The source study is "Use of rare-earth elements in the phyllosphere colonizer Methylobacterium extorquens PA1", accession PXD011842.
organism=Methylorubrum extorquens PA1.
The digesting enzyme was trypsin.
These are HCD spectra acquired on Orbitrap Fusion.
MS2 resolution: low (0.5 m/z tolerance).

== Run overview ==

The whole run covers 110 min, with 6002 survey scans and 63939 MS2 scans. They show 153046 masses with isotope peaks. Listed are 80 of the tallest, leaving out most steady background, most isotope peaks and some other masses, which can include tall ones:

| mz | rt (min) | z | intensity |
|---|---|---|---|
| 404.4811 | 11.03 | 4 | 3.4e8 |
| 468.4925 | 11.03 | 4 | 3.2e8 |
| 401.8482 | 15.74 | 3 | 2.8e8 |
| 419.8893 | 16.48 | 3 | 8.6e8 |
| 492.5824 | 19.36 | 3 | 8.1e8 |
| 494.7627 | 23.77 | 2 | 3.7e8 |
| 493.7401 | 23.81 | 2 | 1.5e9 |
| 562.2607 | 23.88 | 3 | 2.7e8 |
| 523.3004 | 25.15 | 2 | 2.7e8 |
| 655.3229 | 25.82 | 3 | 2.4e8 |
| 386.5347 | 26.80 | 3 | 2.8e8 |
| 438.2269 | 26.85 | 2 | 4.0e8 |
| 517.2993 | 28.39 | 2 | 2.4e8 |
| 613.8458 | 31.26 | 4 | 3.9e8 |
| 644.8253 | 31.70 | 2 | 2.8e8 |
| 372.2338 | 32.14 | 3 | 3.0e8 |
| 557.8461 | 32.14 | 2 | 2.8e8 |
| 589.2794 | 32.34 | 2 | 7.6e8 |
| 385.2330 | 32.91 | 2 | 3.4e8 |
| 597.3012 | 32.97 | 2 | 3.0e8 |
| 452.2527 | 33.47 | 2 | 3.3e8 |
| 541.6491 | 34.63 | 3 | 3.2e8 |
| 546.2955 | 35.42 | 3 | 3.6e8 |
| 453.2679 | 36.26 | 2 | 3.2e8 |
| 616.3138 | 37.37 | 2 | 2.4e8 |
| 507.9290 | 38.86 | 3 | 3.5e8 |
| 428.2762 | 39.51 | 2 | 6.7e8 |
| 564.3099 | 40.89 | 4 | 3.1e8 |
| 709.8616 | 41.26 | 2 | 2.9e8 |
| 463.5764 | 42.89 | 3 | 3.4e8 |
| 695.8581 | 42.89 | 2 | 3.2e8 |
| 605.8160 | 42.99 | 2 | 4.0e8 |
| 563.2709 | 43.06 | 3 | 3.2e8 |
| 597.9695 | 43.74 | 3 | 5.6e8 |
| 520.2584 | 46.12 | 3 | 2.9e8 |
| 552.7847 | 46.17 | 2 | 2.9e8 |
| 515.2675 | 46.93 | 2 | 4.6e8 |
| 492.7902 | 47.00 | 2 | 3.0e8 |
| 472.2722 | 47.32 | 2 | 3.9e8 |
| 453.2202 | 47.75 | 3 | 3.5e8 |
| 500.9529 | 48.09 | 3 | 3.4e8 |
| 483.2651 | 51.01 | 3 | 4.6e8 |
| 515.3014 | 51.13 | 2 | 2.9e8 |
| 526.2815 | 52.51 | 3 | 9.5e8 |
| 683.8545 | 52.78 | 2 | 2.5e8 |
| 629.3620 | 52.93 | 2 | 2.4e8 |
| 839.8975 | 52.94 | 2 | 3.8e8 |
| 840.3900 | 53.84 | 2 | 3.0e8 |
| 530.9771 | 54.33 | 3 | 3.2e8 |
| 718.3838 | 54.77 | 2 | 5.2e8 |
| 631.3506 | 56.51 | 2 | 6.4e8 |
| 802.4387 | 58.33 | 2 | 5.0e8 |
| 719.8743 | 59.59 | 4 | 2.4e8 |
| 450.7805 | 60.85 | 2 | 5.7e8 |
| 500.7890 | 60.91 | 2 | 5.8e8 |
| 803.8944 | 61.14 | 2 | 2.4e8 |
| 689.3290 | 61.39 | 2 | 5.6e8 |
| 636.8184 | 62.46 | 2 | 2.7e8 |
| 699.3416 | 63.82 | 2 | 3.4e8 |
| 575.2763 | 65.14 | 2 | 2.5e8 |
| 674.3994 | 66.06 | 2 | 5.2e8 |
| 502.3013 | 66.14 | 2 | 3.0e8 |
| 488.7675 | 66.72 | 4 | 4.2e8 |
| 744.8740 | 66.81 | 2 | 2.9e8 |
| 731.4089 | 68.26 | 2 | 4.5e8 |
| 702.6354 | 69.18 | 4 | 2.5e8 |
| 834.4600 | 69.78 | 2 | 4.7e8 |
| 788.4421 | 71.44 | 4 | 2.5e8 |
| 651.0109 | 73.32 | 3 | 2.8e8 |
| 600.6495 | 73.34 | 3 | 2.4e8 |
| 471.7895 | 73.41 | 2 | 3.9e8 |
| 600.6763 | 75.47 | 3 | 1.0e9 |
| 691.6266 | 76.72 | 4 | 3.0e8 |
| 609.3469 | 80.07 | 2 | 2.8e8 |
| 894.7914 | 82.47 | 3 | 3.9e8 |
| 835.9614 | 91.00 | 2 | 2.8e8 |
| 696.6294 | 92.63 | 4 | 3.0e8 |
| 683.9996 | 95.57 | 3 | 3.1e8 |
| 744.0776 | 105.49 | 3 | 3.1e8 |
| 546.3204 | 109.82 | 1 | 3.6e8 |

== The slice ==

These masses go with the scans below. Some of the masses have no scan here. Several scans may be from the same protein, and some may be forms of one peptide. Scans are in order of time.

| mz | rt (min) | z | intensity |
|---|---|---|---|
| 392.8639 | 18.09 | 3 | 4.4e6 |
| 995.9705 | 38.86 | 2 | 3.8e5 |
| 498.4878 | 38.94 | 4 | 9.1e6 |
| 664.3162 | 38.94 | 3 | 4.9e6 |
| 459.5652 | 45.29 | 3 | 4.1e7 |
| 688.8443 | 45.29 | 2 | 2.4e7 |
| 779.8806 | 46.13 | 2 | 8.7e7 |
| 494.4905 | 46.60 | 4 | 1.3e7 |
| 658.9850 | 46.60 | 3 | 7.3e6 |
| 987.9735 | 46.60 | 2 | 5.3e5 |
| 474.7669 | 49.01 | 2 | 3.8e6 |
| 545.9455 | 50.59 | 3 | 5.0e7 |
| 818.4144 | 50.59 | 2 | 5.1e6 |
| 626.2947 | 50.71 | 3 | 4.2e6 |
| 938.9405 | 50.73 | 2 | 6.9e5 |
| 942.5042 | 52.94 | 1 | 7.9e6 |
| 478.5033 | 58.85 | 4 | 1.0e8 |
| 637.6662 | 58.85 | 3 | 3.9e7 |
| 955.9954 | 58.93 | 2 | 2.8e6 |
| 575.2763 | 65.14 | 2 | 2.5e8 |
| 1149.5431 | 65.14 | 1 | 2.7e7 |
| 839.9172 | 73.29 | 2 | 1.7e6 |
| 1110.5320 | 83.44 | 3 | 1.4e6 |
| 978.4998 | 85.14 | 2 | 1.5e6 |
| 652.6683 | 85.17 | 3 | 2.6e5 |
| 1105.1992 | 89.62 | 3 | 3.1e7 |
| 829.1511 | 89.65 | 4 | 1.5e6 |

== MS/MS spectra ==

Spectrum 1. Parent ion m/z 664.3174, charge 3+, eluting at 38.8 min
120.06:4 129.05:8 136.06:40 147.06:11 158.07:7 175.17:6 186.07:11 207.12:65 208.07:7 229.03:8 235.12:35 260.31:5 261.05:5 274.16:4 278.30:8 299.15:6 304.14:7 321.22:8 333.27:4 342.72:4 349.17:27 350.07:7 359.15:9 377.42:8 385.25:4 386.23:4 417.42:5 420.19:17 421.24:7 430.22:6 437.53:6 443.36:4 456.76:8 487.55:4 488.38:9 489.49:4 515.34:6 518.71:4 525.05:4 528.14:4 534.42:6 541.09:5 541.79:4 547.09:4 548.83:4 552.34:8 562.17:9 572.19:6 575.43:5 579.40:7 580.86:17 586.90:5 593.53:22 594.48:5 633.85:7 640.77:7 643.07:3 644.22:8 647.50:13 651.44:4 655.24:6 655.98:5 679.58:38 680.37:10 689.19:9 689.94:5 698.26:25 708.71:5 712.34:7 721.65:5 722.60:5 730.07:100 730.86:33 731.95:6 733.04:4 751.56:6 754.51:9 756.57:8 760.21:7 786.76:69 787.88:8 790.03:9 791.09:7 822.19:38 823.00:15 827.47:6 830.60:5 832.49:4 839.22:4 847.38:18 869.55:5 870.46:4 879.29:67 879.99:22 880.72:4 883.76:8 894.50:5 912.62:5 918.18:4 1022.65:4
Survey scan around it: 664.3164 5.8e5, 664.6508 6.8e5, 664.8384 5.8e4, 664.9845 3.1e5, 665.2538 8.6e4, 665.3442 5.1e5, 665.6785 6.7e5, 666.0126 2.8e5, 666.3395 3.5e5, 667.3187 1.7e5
Peak identities:
175.17 → y1+ +R
304.14 → y2+ +E
579.40 → y4+ +KM[Oxidation]
894.50 → y6+ +WE
1022.65 → y7+ +K
593.53 → y8++ +Y
679.58 → y10++ +GD
730.07 → y11++ +T
786.76 → y12++ +I
822.19 → y13++ +A
879.29 → y14++ +N
235.12 → b2+ +AY
349.17 → b3+ +N
420.19 → b4+ +A
207.12 → a2+
321.22 → a3+
136.06 → Y immonium
350.07 → b3+ isotope
Sequence: AYNAITGDYKWEKM[Oxidation]ER
ID confidence: 99%
Could also be: none found
Protein: Methanol dehydrogenase, alpha subunit (mxaF, A0A1P8QPB7, Methylorubrum extorquens)

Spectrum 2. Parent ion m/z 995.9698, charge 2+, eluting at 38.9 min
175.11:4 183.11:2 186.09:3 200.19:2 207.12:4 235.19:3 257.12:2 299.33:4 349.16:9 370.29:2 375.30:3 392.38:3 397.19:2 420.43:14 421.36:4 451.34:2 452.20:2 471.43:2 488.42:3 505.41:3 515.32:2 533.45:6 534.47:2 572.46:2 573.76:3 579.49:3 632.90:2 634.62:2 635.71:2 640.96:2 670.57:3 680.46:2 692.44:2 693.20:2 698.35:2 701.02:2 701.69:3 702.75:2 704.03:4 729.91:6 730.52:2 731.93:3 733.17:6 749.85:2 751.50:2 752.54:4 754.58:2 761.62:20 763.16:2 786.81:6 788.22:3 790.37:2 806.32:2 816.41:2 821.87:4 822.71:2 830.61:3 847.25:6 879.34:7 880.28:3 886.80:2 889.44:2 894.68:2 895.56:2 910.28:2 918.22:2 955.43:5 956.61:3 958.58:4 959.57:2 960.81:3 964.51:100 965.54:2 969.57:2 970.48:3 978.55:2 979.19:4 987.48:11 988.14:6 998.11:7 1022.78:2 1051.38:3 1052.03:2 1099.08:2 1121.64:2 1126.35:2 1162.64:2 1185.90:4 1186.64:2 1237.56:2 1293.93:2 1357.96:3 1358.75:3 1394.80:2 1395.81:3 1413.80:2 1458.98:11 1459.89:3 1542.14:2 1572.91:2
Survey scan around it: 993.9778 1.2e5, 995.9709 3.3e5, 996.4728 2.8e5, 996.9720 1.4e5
The same neutral mass as scan 1, in a different charge state and at about the same time. The peaks in common include scan 1's b2+, b3+, b4+, y1+, y4+ and y7+.
Peak identities:
175.11 → y1+ +R
451.34 → y3+ +M[Oxidation]E
579.49 → y4+ +K
1022.78 → y7+ +KWE
1185.90 → y8+ +Y
1357.96 → y10+ +GD
1458.98 → y11+ +T
960.81 → y15++
235.19 → b2+ +AY
349.16 → b3+ +N
420.43 → b4+ +A
533.45 → b5+ +I
634.62 → b6+ +T
1394.80 → b12-H2O+
1395.81 → b12-NH3+
392.38 → a4+
505.41 → a5+
421.36 → b4+ isotope
534.47 → b5+ isotope
1459.89 → y11+ isotope
Sequence: AYNAITGDYKWEKM[Oxidation]ER
ID confidence: 99%
Could also be: none found
Protein: Methanol dehydrogenase, alpha subunit (mxaF, A0A1P8QPB7, Methylorubrum extorquens)

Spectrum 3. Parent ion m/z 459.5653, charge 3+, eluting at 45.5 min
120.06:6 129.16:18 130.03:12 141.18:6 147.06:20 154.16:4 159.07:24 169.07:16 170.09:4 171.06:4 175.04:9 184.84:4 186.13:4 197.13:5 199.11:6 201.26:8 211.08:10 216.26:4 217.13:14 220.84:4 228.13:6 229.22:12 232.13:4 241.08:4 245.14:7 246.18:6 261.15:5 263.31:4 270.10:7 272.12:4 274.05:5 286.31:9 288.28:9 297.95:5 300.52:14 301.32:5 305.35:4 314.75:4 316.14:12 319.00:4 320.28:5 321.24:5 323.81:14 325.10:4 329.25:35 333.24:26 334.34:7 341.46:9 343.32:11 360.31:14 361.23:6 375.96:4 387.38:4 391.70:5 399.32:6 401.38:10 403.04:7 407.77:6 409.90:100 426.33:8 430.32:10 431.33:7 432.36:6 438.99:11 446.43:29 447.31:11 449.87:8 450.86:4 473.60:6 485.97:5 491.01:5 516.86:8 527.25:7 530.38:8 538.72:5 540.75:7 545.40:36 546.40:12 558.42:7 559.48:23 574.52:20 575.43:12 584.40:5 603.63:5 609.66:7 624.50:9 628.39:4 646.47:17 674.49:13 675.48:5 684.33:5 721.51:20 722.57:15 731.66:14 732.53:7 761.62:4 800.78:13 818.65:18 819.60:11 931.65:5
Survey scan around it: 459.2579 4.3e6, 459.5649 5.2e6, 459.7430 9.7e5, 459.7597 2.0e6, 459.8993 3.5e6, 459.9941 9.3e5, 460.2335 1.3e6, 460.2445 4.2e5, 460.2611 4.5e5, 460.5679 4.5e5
Peak identities:
147.06 → y1+ +K
333.24 → y2+ +W
446.43 → y3+ +L
559.48 → y4+ +L
674.49 → y5+ +D
731.66 → y6+ +G
343.32 → b3+ +ARD
430.32 → b4+ +S
545.40 → b5+ +D
646.47 → b6+ +T
323.81 → b6++
818.65 → b8+ +GD
409.90 → b8++
931.65 → b9+ +L
129.16 → y1-H2O+
159.07 → W immonium
447.31 → y3+ isotope
546.40 → b5+ isotope
675.48 → y5+ isotope
732.53 → y6+ isotope
819.60 → b8+ isotope
Sequence: ARDSDTGDLLWK
ID confidence: 99%
Could also be: none found
Protein: Methanol dehydrogenase, alpha subunit (mxaF, A0A1P8QPB7, Methylorubrum extorquens)

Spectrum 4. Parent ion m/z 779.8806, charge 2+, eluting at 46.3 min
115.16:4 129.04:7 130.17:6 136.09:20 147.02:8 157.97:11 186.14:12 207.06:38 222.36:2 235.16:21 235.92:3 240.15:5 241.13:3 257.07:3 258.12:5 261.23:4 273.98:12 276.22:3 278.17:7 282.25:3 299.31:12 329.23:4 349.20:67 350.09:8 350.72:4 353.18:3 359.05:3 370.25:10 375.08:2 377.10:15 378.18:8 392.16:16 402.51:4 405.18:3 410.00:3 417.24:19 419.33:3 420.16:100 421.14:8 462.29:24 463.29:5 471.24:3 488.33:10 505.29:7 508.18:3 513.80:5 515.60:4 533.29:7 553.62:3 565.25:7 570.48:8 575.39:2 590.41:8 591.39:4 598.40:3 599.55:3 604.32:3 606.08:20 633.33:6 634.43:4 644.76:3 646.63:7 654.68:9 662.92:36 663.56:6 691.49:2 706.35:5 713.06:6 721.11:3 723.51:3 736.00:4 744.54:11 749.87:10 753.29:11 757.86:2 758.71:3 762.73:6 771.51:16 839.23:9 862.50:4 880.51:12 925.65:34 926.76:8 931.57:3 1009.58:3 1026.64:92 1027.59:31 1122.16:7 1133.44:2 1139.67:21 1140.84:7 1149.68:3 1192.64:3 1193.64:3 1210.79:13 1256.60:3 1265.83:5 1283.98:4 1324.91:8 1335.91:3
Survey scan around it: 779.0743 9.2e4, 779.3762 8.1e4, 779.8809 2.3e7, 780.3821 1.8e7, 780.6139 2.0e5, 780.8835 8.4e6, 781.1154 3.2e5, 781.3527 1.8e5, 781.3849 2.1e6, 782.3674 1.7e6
Against scan 2, this peptide measures about 432.18 Da lighter. Shared peaks include scan 2's b2+, b3+, b4+ and b5+. Moved by the same mass: that scan's y4+ to 147.02 (y1+ here), y7+ to 590.41 (y4+ here), y8+ to 753.29 (y5+ here), y10+ to 925.65 (y7+ here), y11+ to 1026.64 (y8+ here).
Peak identities:
147.02 → y1+ +K
276.22 → y2+ +E
462.29 → y3+ +W
590.41 → y4+ +K
753.29 → y5+ +Y
925.65 → y7+ +GD
1026.64 → y8+ +T
1139.67 → y9+ +I
570.48 → y9++
1210.79 → y10+ +A
606.08 → y10++
1324.91 → y11+ +N
662.92 → y11++
744.54 → y12++ +Y
235.16 → b2+ +AY
349.20 → b3+ +N
420.16 → b4+ +A
533.29 → b5+ +I
691.49 → b7+ +TG
258.12 → y2-H2O+
1009.58 → y8-NH3+
1192.64 → y10-H2O+
1193.64 → y10-NH3+
207.06 → a2+
392.16 → a4+
505.29 → a5+
136.09 → Y immonium
350.09 → b3+ isotope
421.14 → b4+ isotope
591.39 → y4+ isotope
926.76 → y7+ isotope
1027.59 → y8+ isotope
1140.84 → y9+ isotope
Sequence: AYNAITGDYKWEK
ID confidence: 99%
Could also be: none found
Protein: Methanol dehydrogenase, alpha subunit (mxaF, A0A1P8QPB7, Methylorubrum extorquens)

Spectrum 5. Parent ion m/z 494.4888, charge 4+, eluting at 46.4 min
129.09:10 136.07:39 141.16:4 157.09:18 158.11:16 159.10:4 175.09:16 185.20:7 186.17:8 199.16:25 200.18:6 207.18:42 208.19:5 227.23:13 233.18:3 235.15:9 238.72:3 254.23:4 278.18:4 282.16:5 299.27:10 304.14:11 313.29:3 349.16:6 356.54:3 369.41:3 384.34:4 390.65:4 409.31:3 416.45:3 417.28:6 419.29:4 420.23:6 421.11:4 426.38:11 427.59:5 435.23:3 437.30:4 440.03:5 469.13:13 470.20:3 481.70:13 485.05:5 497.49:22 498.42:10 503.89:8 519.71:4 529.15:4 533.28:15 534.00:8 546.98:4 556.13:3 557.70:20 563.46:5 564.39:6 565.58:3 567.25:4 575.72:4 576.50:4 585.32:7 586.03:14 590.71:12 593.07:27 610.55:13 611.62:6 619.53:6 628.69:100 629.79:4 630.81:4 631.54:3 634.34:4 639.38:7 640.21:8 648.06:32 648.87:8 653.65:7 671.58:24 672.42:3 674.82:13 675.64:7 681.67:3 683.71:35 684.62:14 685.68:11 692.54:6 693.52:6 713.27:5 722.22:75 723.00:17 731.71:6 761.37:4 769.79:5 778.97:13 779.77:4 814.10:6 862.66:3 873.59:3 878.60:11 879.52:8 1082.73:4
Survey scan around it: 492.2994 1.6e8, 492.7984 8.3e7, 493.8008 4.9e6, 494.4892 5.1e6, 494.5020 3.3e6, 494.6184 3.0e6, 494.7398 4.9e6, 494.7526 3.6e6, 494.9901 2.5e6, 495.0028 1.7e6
Compared with scan 2, this peptide measures about 16.00 Da lighter. Shared peaks include scan 2's b2+, b3+, b4+, b5+, b6+ and y1+. Moved by the same mass: that scan's y3+ to 435.23.
Peak identities:
175.09 → y1+ +R
304.14 → y2+ +E
435.23 → y3+ +M
878.60 → y6+ +WEK
585.32 → y8++ +YK
671.58 → y10++ +GD
722.22 → y11++ +T
481.70 → y11+++
814.10 → y13++ +AI
235.15 → b2+ +AY
349.16 → b3+ +N
420.23 → b4+ +A
533.28 → b5+ +I
634.34 → b6+ +T
157.09 → y1-H2O+
207.18 → a2+
136.07 → Y immonium
879.52 → y6+ isotope
Sequence: AYNAITGDYKWEKMER
ID confidence: 99%
Could also be: none found
Protein: Methanol dehydrogenase, alpha subunit (mxaF, A0A1P8QPB7, Methylorubrum extorquens)

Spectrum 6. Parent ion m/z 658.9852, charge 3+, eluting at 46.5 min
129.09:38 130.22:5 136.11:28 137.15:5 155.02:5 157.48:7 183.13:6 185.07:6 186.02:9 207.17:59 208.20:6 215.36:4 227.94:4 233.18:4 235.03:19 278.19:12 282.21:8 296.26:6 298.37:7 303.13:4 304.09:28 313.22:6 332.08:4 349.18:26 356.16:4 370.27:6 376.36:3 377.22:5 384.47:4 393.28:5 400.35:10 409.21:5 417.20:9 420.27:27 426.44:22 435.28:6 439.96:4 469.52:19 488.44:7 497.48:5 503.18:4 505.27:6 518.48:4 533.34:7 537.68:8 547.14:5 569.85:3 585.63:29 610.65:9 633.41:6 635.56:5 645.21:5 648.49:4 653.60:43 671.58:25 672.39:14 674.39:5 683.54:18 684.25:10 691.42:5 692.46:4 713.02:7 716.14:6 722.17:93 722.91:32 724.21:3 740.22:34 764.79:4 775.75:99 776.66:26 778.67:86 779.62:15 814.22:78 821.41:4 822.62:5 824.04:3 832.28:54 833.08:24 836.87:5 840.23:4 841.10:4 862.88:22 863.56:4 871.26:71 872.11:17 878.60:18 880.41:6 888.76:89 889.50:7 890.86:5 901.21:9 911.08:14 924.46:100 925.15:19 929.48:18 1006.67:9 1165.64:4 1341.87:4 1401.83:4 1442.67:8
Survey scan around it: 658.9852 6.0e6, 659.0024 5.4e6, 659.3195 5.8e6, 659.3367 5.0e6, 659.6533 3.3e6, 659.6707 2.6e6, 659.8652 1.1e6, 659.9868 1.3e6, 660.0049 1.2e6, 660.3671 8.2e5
The same neutral mass as scan 5, at another charge and at about the same time. Shared peaks include scan 5's b5+, y2+, y3+, y6+, y8++, y10++, y11++ and y13++.
Peak identities:
304.09 → y2+ +ER
435.28 → y3+ +M
878.60 → y6+ +WEK
1006.67 → y7+ +K
585.63 → y8++ +Y
671.58 → y10++ +GD
1442.67 → y11+ +T
722.17 → y11++
778.67 → y12++ +I
814.22 → y13++ +A
871.26 → y14++ +N
235.03 → b2+ +AY
349.18 → b3+ +N
420.27 → b4+ +A
533.34 → b5+ +I
691.42 → b7+ +TG
901.21 → b15++
417.20 → y3-H2O+
207.17 → a2+
136.11 → Y immonium
Sequence: AYNAITGDYKWEKMER
ID confidence: 99%
Could also be: none found
Protein: Methanol dehydrogenase, alpha subunit (mxaF, A0A1P8QPB7, Methylorubrum extorquens)

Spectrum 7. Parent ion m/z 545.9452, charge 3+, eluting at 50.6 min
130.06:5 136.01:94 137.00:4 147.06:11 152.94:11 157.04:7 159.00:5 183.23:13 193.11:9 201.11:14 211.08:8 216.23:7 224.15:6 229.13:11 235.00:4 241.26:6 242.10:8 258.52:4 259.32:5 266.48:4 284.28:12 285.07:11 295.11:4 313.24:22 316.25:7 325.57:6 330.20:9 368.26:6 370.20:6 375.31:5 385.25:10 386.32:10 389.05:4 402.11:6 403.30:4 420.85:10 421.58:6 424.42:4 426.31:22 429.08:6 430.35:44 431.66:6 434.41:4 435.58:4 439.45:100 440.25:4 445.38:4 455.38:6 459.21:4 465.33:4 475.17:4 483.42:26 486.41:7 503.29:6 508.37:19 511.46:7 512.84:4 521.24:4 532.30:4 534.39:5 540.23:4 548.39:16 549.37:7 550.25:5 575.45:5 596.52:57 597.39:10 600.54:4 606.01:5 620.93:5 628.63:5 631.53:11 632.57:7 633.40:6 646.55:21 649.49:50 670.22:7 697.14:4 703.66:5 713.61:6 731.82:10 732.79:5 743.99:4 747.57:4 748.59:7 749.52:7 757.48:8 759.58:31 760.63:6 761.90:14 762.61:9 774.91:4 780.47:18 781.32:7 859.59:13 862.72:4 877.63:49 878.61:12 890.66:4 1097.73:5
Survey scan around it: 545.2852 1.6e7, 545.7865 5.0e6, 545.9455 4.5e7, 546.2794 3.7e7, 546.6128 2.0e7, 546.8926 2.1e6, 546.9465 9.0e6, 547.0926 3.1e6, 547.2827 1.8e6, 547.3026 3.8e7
Peak identities:
147.06 → y1+ +K
284.28 → y2+ +H
385.25 → y3+ +T
548.39 → y4+ +Y
649.49 → y5+ +T
780.47 → y6+ +M
877.63 → y7+ +P
439.45 → y7++
1097.73 → y9+ +GY
606.01 → y10++ +I
713.61 → y13++ +SGA
761.90 → y14++ +P
508.37 → y14+++
426.31 → b5+
596.52 → b7+ +IG
759.58 → b8+ +Y
631.53 → y5-H2O+
430.35 → y7-H2O++
183.23 → a2+
193.11 → y3++ or b2-H2O+
136.01 → Y immonium
597.39 → b7+ isotope
760.63 → b8+ isotope
781.32 → y6+ isotope
878.61 → y7+ isotope
Sequence: IPSGAIGYPMTYTHK
ID confidence: 99%
Could also be: none found
Protein: Methanol dehydrogenase, alpha subunit (mxaF, A0A1P8QPB7, Methylorubrum extorquens)

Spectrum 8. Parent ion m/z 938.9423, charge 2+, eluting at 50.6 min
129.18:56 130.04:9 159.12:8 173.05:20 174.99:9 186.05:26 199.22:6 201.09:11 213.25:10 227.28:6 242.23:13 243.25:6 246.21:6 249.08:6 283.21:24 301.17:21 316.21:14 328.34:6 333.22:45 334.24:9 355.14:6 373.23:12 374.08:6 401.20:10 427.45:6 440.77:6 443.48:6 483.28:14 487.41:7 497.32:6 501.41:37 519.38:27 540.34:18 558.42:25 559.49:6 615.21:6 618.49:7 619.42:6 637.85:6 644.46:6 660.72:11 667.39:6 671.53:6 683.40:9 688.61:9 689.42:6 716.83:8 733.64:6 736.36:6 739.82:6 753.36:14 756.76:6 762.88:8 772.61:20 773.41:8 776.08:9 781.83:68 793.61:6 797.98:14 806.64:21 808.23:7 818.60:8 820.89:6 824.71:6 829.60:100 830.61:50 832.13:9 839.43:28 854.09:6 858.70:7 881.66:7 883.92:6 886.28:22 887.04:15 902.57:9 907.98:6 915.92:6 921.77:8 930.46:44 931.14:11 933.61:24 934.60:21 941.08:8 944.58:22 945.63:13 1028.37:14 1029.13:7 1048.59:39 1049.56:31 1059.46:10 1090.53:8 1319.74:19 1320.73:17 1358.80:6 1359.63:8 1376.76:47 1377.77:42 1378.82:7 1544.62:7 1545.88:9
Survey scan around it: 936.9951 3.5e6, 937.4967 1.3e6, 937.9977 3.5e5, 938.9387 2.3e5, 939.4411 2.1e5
Peak identities:
333.22 → y2+ +WK
519.38 → y4+ +GE
618.49 → y5+ +V
829.60 → y7+ +PN
944.58 → y8+ +D
1059.46 → y9+ +D
1319.74 → y11+ +PY
660.72 → y11++
1376.76 → y12+ +G
781.83 → y14++ +GK
316.21 → b3+ +SLD
373.23 → b4+ +G
501.41 → b5+ +K
558.42 → b6+ +G
818.60 → b8+ +PY
933.61 → b9+ +D
1048.59 → b10+ +D
129.18 → y1-H2O+
1359.63 → y12-NH3+
772.61 → y14-H2O++
355.14 → b4-H2O+
483.28 → b5-H2O+
540.34 → b6-H2O+
159.12 → W immonium
559.49 → b6+ isotope
830.61 → y7+ isotope
945.63 → y8+ isotope
1049.56 → b10+ isotope
1320.73 → y11+ isotope
1377.77 → y12+ isotope
Sequence: SLDGKGPYDDPNVGEWK
ID confidence: 99%
Could also be: none found
Protein: Methanol dehydrogenase, alpha subunit (mxaF, A0A1P8QPB7, Methylorubrum extorquens)

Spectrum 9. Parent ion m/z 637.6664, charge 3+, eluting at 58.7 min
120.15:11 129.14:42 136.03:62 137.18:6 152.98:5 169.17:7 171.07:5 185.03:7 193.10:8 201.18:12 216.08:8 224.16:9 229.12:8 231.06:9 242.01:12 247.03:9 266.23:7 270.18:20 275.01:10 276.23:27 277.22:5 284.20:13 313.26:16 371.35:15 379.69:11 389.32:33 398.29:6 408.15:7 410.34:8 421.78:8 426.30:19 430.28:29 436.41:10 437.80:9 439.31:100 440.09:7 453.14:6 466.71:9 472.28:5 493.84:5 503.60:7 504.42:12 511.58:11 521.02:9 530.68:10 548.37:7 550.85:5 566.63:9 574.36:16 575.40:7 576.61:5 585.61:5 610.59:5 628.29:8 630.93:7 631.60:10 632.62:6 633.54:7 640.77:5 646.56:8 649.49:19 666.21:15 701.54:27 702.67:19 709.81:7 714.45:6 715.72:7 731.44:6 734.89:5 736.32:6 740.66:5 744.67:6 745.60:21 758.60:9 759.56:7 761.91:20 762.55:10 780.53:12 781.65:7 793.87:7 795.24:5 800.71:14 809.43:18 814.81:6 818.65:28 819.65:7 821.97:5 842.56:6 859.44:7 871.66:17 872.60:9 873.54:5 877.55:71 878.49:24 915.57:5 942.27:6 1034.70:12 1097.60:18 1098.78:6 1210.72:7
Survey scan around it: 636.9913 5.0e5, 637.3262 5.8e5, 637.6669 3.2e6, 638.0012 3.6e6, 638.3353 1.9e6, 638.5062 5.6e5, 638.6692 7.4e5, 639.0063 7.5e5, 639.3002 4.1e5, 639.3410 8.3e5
Compared with scan 7, this peptide measures about 275.16 Da heavier. Recurring here: scan 7's y2+, y4+, y5+, y6+, y7+, y7++, y9+ and y14++. Moved by the same mass: that scan's b5+ to 701.54 (b7+ here), b7+ to 871.66 (b9+ here), b8+ to 1034.70 (b10+ here).
Peak identities:
284.20 → y2+ +HK
548.37 → y4+ +YT
275.01 → y4++
649.49 → y5+ +T
780.53 → y6+ +M
877.55 → y7+ +P
439.31 → y7++
521.02 → y8++ +Y
1097.60 → y9+ +G
1210.72 → y10+ +I
761.91 → y14++
818.65 → y15++ +I
276.23 → b2+ +FK
389.32 → b3+ +I
701.54 → b7+
871.66 → b9+ +IG
436.41 → b9++
1034.70 → b10+ +Y
566.63 → b11++ +P
129.14 → y1-H2O+
266.23 → y2-H2O+
371.35 → b3-H2O+
120.15 → F immonium
136.03 → Y immonium
781.65 → y6+ isotope
872.60 → b9+ isotope
878.49 → y7+ isotope
1098.78 → y9+ isotope
Sequence: FKIPSGAIGYPMTYTHK
ID confidence: 99%
Could also be: none found
Protein: Methanol dehydrogenase, alpha subunit (mxaF, A0A1P8QPB7, Methylorubrum extorquens)

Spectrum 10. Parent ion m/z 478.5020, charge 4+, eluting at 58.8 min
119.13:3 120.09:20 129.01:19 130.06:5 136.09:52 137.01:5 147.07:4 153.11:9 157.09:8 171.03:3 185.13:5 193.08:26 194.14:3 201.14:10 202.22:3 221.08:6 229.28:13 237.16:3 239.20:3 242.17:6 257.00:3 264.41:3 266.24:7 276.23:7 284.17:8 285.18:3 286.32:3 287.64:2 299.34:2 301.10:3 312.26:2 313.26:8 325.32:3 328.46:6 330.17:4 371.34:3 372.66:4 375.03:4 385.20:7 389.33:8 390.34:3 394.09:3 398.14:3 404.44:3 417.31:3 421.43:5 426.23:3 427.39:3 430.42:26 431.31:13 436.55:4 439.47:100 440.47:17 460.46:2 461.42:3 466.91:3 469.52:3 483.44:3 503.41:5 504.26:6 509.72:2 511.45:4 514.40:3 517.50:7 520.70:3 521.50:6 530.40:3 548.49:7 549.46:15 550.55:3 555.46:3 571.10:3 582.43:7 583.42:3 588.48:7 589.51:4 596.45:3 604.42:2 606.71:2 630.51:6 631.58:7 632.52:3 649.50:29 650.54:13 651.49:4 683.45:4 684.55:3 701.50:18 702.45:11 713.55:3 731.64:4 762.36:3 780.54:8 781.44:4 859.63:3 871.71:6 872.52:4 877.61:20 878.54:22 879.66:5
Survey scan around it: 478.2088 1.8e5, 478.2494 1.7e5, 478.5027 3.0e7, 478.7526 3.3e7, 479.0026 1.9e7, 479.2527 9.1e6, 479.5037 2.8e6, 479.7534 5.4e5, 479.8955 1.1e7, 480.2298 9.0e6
Same neutral mass as scan 9, in a different charge state and at about the same time. The peaks in common include scan 9's b3+, b7+, b9+, y2+, y5+, y6+, y7+ and y7++.
Peak identities:
284.17 → y2+ +HK
649.50 → y5+ +TYT
780.54 → y6+ +M
877.61 → y7+ +P
439.47 → y7++
549.46 → y9++ +GY
276.23 → b2+ +FK
389.33 → b3+ +I
630.51 → b6+ +PSG
701.50 → b7+ +A
871.71 → b9+ +IG
120.09 → F immonium
136.09 → Y immonium
390.34 → b3+ isotope
650.54 → y5+ isotope
781.44 → y6+ isotope
872.52 → b9+ isotope
Sequence: FKIPSGAIGYPMTYTHK
ID confidence: 99%
Could also be: none found
Protein: Methanol dehydrogenase, alpha subunit (mxaF, A0A1P8QPB7, Methylorubrum extorquens)

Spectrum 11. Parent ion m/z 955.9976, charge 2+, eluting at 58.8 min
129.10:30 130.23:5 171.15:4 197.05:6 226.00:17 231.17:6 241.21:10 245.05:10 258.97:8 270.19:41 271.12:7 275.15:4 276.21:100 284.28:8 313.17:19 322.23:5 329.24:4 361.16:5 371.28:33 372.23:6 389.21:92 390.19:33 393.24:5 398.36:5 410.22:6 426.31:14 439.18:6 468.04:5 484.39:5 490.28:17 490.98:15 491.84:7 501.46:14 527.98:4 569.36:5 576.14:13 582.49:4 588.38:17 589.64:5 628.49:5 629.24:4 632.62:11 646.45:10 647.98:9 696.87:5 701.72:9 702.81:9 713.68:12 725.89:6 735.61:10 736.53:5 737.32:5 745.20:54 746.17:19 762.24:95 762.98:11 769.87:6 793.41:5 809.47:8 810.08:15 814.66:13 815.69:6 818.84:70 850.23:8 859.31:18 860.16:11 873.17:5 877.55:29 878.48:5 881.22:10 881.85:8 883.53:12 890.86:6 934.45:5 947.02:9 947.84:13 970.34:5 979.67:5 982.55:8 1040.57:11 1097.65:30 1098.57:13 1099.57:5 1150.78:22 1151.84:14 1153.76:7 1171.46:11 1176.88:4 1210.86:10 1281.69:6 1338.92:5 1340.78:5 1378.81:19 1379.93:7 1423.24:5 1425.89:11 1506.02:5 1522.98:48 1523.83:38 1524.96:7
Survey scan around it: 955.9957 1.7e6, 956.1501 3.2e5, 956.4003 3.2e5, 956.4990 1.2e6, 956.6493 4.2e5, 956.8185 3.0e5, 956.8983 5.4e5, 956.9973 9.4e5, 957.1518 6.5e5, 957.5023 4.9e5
The same neutral mass as scan 10, in a different charge state and at about the same time. Shared peaks include scan 10's b2+, b3+, b7+, y2+ and y7+.
Peak identities:
284.28 → y2+ +HK
877.55 → y7+
1040.57 → y8+ +Y
1097.65 → y9+ +G
1210.86 → y10+ +I
1281.69 → y11+ +A
1338.92 → y12+ +G
1425.89 → y13+ +S
713.68 → y13++
1522.98 → y14+ +P
762.24 → y14++
818.84 → y15++ +I
276.21 → b2+ +FK
389.21 → b3+ +I
701.72 → b7+
814.66 → b8+ +I
129.10 → y1-H2O+
371.28 → b3-H2O+
947.02 → p-H2O++
390.19 → b3+ isotope
815.69 → b8+ isotope
878.48 → y7+ isotope
1098.57 → y9+ isotope
1523.83 → y14+ isotope
Sequence: FKIPSGAIGYPMTYTHK
ID confidence: 99%
Could also be: none found
Protein: Methanol dehydrogenase, alpha subunit (mxaF, A0A1P8QPB7, Methylorubrum extorquens)

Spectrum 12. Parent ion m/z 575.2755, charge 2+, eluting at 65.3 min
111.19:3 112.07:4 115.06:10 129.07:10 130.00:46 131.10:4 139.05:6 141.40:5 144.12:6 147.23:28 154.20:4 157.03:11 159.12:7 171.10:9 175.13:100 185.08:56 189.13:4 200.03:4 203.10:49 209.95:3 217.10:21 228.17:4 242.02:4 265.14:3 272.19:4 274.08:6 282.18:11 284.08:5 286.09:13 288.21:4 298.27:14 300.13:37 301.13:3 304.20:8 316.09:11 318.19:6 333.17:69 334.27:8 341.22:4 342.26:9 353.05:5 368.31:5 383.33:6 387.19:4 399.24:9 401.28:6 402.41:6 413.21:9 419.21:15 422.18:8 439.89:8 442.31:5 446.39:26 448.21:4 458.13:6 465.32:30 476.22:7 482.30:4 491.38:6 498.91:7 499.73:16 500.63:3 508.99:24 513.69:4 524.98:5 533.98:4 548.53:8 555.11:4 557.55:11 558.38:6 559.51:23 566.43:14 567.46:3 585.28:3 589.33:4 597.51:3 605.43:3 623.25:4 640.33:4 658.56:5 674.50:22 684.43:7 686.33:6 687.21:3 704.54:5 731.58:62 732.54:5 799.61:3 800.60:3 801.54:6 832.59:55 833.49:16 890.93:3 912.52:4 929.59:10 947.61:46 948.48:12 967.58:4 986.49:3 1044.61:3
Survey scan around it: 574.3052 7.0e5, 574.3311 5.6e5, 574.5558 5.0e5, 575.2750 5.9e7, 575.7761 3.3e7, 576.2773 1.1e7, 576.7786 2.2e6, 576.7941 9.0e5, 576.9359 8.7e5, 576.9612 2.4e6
Compared with scan 3, this peptide measures about 227.14 Da lighter. Recurring here: that scan's y1+, y2+, y3+, y4+, y5+ and y6+. Shifted by that mass: that scan's b4+ to 203.10 (b2+ here), b5+ to 318.19 (b3+ here), b6+ to 419.21 (b4+ here).
Peak identities:
147.23 → y1+ +K
333.17 → y2+ +W
446.39 → y3+ +L
559.51 → y4+ +L
674.50 → y5+ +D
731.58 → y6+ +G
832.59 → y7+ +T
947.61 → y8+ +D
203.10 → b2+ +DS
318.19 → b3+ +D
419.21 → b4+ +T
476.22 → b5+ +G
929.59 → y8-H2O+
465.32 → y8-H2O++
508.99 → y9-H2O++
185.08 → b2-H2O+
300.13 → b3-H2O+
401.28 → b4-H2O+
686.33 → b7-H2O+
175.13 → a2+
566.43 → p-H2O++
159.12 → W immonium
732.54 → y6+ isotope
833.49 → y7+ isotope
948.48 → y8+ isotope
Sequence: DSDTGDLLWK
ID confidence: 99%
Could also be: none found
Protein: Methanol dehydrogenase, alpha subunit (mxaF, A0A1P8QPB7, Methylorubrum extorquens)

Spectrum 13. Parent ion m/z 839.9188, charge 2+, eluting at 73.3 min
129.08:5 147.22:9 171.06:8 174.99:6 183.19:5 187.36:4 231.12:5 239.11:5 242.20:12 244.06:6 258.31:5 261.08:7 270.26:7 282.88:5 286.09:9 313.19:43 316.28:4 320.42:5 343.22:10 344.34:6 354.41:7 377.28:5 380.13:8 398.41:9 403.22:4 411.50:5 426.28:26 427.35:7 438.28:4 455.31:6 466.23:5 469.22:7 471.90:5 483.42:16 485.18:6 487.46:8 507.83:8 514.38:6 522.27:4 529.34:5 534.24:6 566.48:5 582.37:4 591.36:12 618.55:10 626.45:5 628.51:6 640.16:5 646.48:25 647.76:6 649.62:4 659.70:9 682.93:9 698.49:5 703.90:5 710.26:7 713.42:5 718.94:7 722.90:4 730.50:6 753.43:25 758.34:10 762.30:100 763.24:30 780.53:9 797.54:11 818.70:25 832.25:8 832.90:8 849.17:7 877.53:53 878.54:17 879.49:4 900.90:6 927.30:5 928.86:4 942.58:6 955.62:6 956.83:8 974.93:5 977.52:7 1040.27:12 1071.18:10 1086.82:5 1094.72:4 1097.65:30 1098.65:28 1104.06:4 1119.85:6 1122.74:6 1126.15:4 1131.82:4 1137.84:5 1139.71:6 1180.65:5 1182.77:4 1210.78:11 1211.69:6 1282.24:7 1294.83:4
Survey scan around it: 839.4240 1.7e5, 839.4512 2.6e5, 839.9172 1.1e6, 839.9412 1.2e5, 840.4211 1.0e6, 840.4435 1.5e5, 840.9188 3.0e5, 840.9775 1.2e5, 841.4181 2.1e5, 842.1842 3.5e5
Against scan 7, this peptide measures about 43.01 Da heavier. The peaks in common include that scan's y1+, y6+, y7+, y9+, y13++ and y14++.
Peak identities:
147.22 → y1+ +K
780.53 → y6+
877.53 → y7+ +P
1097.65 → y9+ +GY
1210.78 → y10+ +I
713.42 → y13++ +SGA
762.30 → y14++ +P
398.41 → b4+
582.37 → b6+ +AI
1294.83 → b12+
313.19 → a3+
878.54 → y7+ isotope
1211.69 → y10+ isotope
Sequence: [Carbamyl]-IPSGAIGYPMTYTHK
ID confidence: 90%
Could also be: none found
Protein: Methanol dehydrogenase, alpha subunit (mxaF, A0A1P8QPB7, Methylorubrum extorquens)

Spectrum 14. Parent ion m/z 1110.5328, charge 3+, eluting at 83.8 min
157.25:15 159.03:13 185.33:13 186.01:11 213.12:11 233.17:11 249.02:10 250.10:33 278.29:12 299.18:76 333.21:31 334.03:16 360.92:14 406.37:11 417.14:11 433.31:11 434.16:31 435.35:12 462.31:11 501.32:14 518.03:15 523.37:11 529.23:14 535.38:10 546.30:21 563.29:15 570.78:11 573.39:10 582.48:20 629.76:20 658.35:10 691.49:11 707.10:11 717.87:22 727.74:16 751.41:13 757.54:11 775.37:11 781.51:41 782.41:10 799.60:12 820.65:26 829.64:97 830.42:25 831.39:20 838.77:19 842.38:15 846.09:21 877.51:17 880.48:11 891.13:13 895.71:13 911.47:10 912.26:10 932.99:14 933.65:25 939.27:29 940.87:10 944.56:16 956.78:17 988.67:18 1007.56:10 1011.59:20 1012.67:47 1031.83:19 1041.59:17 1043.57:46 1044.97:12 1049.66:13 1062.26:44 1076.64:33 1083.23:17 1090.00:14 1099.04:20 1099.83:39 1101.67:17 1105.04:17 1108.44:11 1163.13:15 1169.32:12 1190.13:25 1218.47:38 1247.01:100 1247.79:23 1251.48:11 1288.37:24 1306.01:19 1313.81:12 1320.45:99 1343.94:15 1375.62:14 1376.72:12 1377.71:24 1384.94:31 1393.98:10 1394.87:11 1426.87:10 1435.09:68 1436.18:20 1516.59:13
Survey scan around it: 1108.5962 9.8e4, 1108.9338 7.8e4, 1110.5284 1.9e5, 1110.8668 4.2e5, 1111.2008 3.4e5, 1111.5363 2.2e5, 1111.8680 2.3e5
Compared with scan 8, the neutral mass is about 1452.71 Da heavier. Recurring here: scan 8's y2+, y7+, y8+ and y14++.
Peak identities:
333.21 → y2+ +WK
829.64 → y7+
944.56 → y8+ +D
781.51 → y14++
895.71 → y16++ +LD
939.27 → y17++ +S
1012.67 → y18++ +F
1062.26 → y19++ +V
1218.47 → y23++
1247.01 → y24++ +G
1320.45 → y25++ +M[Oxidation]
1516.59 → y28++ +YTQ
185.33 → b2+ +LA
299.18 → b3+ +N
563.29 → b5+ +YT
691.49 → b6+ +Q
1108.44 → b11+
1251.48 → b24++
501.32 → y4-H2O+
546.30 → b5-NH3+
462.31 → y3+ or b4+
1435.09 → y27++ or b28++
159.03 → W immonium
Sequence: LANYTQM[Oxidation]GGGVVVFSLDGKGPYDDPNVGEWK
ID confidence: 99%
Could also be: none found
Protein: Methanol dehydrogenase, alpha subunit (mxaF, A0A1P8QPB7, Methylorubrum extorquens)

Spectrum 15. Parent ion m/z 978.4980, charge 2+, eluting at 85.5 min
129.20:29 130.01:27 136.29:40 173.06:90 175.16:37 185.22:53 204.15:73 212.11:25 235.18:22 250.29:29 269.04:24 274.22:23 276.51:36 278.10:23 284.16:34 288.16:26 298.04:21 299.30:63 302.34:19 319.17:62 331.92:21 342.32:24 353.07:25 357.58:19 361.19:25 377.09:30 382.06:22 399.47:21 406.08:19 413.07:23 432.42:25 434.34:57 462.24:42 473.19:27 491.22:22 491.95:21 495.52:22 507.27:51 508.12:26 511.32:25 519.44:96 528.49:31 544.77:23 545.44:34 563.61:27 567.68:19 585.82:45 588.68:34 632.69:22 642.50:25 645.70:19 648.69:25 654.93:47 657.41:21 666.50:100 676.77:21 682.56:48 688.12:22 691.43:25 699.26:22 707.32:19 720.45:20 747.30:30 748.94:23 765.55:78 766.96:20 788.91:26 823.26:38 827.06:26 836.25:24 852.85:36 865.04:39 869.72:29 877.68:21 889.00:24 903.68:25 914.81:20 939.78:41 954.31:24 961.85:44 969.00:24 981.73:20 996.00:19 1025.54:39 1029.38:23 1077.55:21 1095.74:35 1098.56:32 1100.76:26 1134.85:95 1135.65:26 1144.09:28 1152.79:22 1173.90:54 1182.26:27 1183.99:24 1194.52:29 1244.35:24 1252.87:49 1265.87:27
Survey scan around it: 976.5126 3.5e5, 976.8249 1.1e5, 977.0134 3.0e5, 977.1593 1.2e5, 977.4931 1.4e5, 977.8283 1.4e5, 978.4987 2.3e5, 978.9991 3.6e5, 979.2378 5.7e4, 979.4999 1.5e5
Compared with scan 14, the neutral mass is about 1373.60 Da lighter. Recurring here: scan 14's b2+, b3+ and b6+.
Peak identities:
204.15 → y2+ +GK
319.17 → y3+ +D
432.42 → y4+ +L
519.44 → y5+ +S
666.50 → y6+ +F
765.55 → y7+ +V
1134.85 → y12+
1265.87 → y13+ +M
185.22 → b2+ +LA
299.30 → b3+ +N
462.24 → b4+ +Y
691.43 → b6+ +TQ
129.20 → y1-H2O+
545.44 → b5-H2O+
434.34 → a4+
136.29 → Y immonium
1135.65 → y12+ isotope
Sequence: LANYTQMGGGVVVFSLDGK
ID confidence: 99%
Could also be: none found
Protein: Methanol dehydrogenase, alpha subunit (mxaF, A0A1P8QPB7, Methylorubrum extorquens)

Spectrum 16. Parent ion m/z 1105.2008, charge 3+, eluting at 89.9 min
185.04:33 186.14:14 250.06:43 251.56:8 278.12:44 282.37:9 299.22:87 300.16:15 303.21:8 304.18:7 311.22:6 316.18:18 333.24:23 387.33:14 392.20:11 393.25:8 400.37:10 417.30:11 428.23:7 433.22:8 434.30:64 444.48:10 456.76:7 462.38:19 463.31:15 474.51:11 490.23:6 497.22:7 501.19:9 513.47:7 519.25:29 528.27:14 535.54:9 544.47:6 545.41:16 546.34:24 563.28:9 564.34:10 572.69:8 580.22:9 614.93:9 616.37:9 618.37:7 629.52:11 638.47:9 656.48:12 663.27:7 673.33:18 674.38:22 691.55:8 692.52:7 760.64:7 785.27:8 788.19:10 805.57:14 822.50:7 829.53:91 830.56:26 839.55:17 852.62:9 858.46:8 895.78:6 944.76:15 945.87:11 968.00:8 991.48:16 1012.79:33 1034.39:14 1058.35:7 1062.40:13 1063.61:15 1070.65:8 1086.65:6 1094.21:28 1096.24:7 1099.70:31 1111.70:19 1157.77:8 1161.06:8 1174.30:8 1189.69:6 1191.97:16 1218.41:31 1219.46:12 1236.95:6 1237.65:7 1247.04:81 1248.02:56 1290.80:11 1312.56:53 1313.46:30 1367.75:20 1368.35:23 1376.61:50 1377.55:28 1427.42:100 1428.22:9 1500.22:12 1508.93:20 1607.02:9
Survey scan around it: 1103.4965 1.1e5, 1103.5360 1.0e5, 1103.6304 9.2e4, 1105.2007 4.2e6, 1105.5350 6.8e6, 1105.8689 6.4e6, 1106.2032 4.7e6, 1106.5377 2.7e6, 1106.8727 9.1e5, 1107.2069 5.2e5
Compared with scan 14, the neutral mass is about 16.00 Da lighter. The peaks in common include scan 14's b3+, b5+, y2+, y7+, y16++, y18++, y23++ and y24++. Moved by the same mass, divided by the ion's charge: that scan's y25++ to 1312.56.
Peak identities:
333.24 → y2+ +WK
519.25 → y4+ +GE
618.37 → y5+ +V
829.53 → y7+ +PN
1376.61 → y12+
895.78 → y16++
1012.79 → y18++ +FS
1111.70 → y20++ +VV
1161.06 → y21++ +V
1189.69 → y22++ +G
1218.41 → y23++ +G
1247.04 → y24++ +G
1312.56 → y25++ +M
185.04 → b2+ +LA
299.22 → b3+ +N
563.28 → b5+ +YT
822.50 → b7+ +QM
497.22 → b10++ +GGG
1290.80 → b13+ +VVV
316.18 → y2-NH3+
1237.65 → y24-H2O++
546.34 → b5-NH3+
673.33 → b6-H2O+
674.38 → b6-NH3+
434.30 → a4+
663.27 → a6+
462.38 → y3+ or b4+
830.56 → y7+ isotope
1377.55 → y12+ isotope
Sequence: LANYTQMGGGVVVFSLDGKGPYDDPNVGEWK
ID confidence: 99%
Could also be: none found
Protein: Methanol dehydrogenase, alpha subunit (mxaF, A0A1P8QPB7, Methylorubrum extorquens)

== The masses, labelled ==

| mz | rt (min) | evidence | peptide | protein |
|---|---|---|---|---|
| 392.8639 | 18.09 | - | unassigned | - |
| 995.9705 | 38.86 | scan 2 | AYNAITGDYKWEKM[Oxidation]ER | mxaF |
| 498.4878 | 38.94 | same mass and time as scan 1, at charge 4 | AYNAITGDYKWEKM[Oxidation]ER | mxaF |
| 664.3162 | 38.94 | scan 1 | AYNAITGDYKWEKM[Oxidation]ER | mxaF |
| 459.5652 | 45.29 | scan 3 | ARDSDTGDLLWK | mxaF |
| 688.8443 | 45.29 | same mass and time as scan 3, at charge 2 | ARDSDTGDLLWK | mxaF |
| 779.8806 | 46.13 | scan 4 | AYNAITGDYKWEK | mxaF |
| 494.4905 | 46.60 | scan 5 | AYNAITGDYKWEKMER | mxaF |
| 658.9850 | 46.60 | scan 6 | AYNAITGDYKWEKMER | mxaF |
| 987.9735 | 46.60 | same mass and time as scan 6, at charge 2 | AYNAITGDYKWEKMER | mxaF |
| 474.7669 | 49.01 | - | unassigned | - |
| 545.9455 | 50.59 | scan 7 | IPSGAIGYPMTYTHK | mxaF |
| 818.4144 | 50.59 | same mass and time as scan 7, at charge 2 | IPSGAIGYPMTYTHK | mxaF |
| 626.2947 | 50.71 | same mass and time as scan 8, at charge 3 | SLDGKGPYDDPNVGEWK | mxaF |
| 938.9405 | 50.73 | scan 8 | SLDGKGPYDDPNVGEWK | mxaF |
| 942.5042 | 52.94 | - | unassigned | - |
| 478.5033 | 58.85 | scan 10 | FKIPSGAIGYPMTYTHK | mxaF |
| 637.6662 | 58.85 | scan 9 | FKIPSGAIGYPMTYTHK | mxaF |
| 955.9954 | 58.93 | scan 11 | FKIPSGAIGYPMTYTHK | mxaF |
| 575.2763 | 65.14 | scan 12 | DSDTGDLLWK | mxaF |
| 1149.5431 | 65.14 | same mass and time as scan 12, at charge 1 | DSDTGDLLWK | mxaF |
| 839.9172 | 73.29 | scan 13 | [Carbamyl]-IPSGAIGYPMTYTHK | mxaF |
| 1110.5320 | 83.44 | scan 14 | LANYTQM[Oxidation]GGGVVVFSLDGKGPYDDPNVGEWK | mxaF |
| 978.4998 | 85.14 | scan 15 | LANYTQMGGGVVVFSLDGK | mxaF |
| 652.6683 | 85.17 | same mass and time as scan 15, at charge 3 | LANYTQMGGGVVVFSLDGK | mxaF |
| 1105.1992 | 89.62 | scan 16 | LANYTQMGGGVVVFSLDGKGPYDDPNVGEWK | mxaF |
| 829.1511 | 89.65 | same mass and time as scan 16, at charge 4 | LANYTQMGGGVVVFSLDGKGPYDDPNVGEWK | mxaF |

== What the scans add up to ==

- Scans 1, 2, 3, 4, 5, 6, 7, 8, 9, 10, 11, 12, 13, 14, 15 and 16: 9 peptides of Methanol dehydrogenase, alpha subunit (mxaF, A0A1P8QPB7, Methylorubrum extorquens). These scans cover residues 484-499, 525-553 and 592-622 of its 626 residues.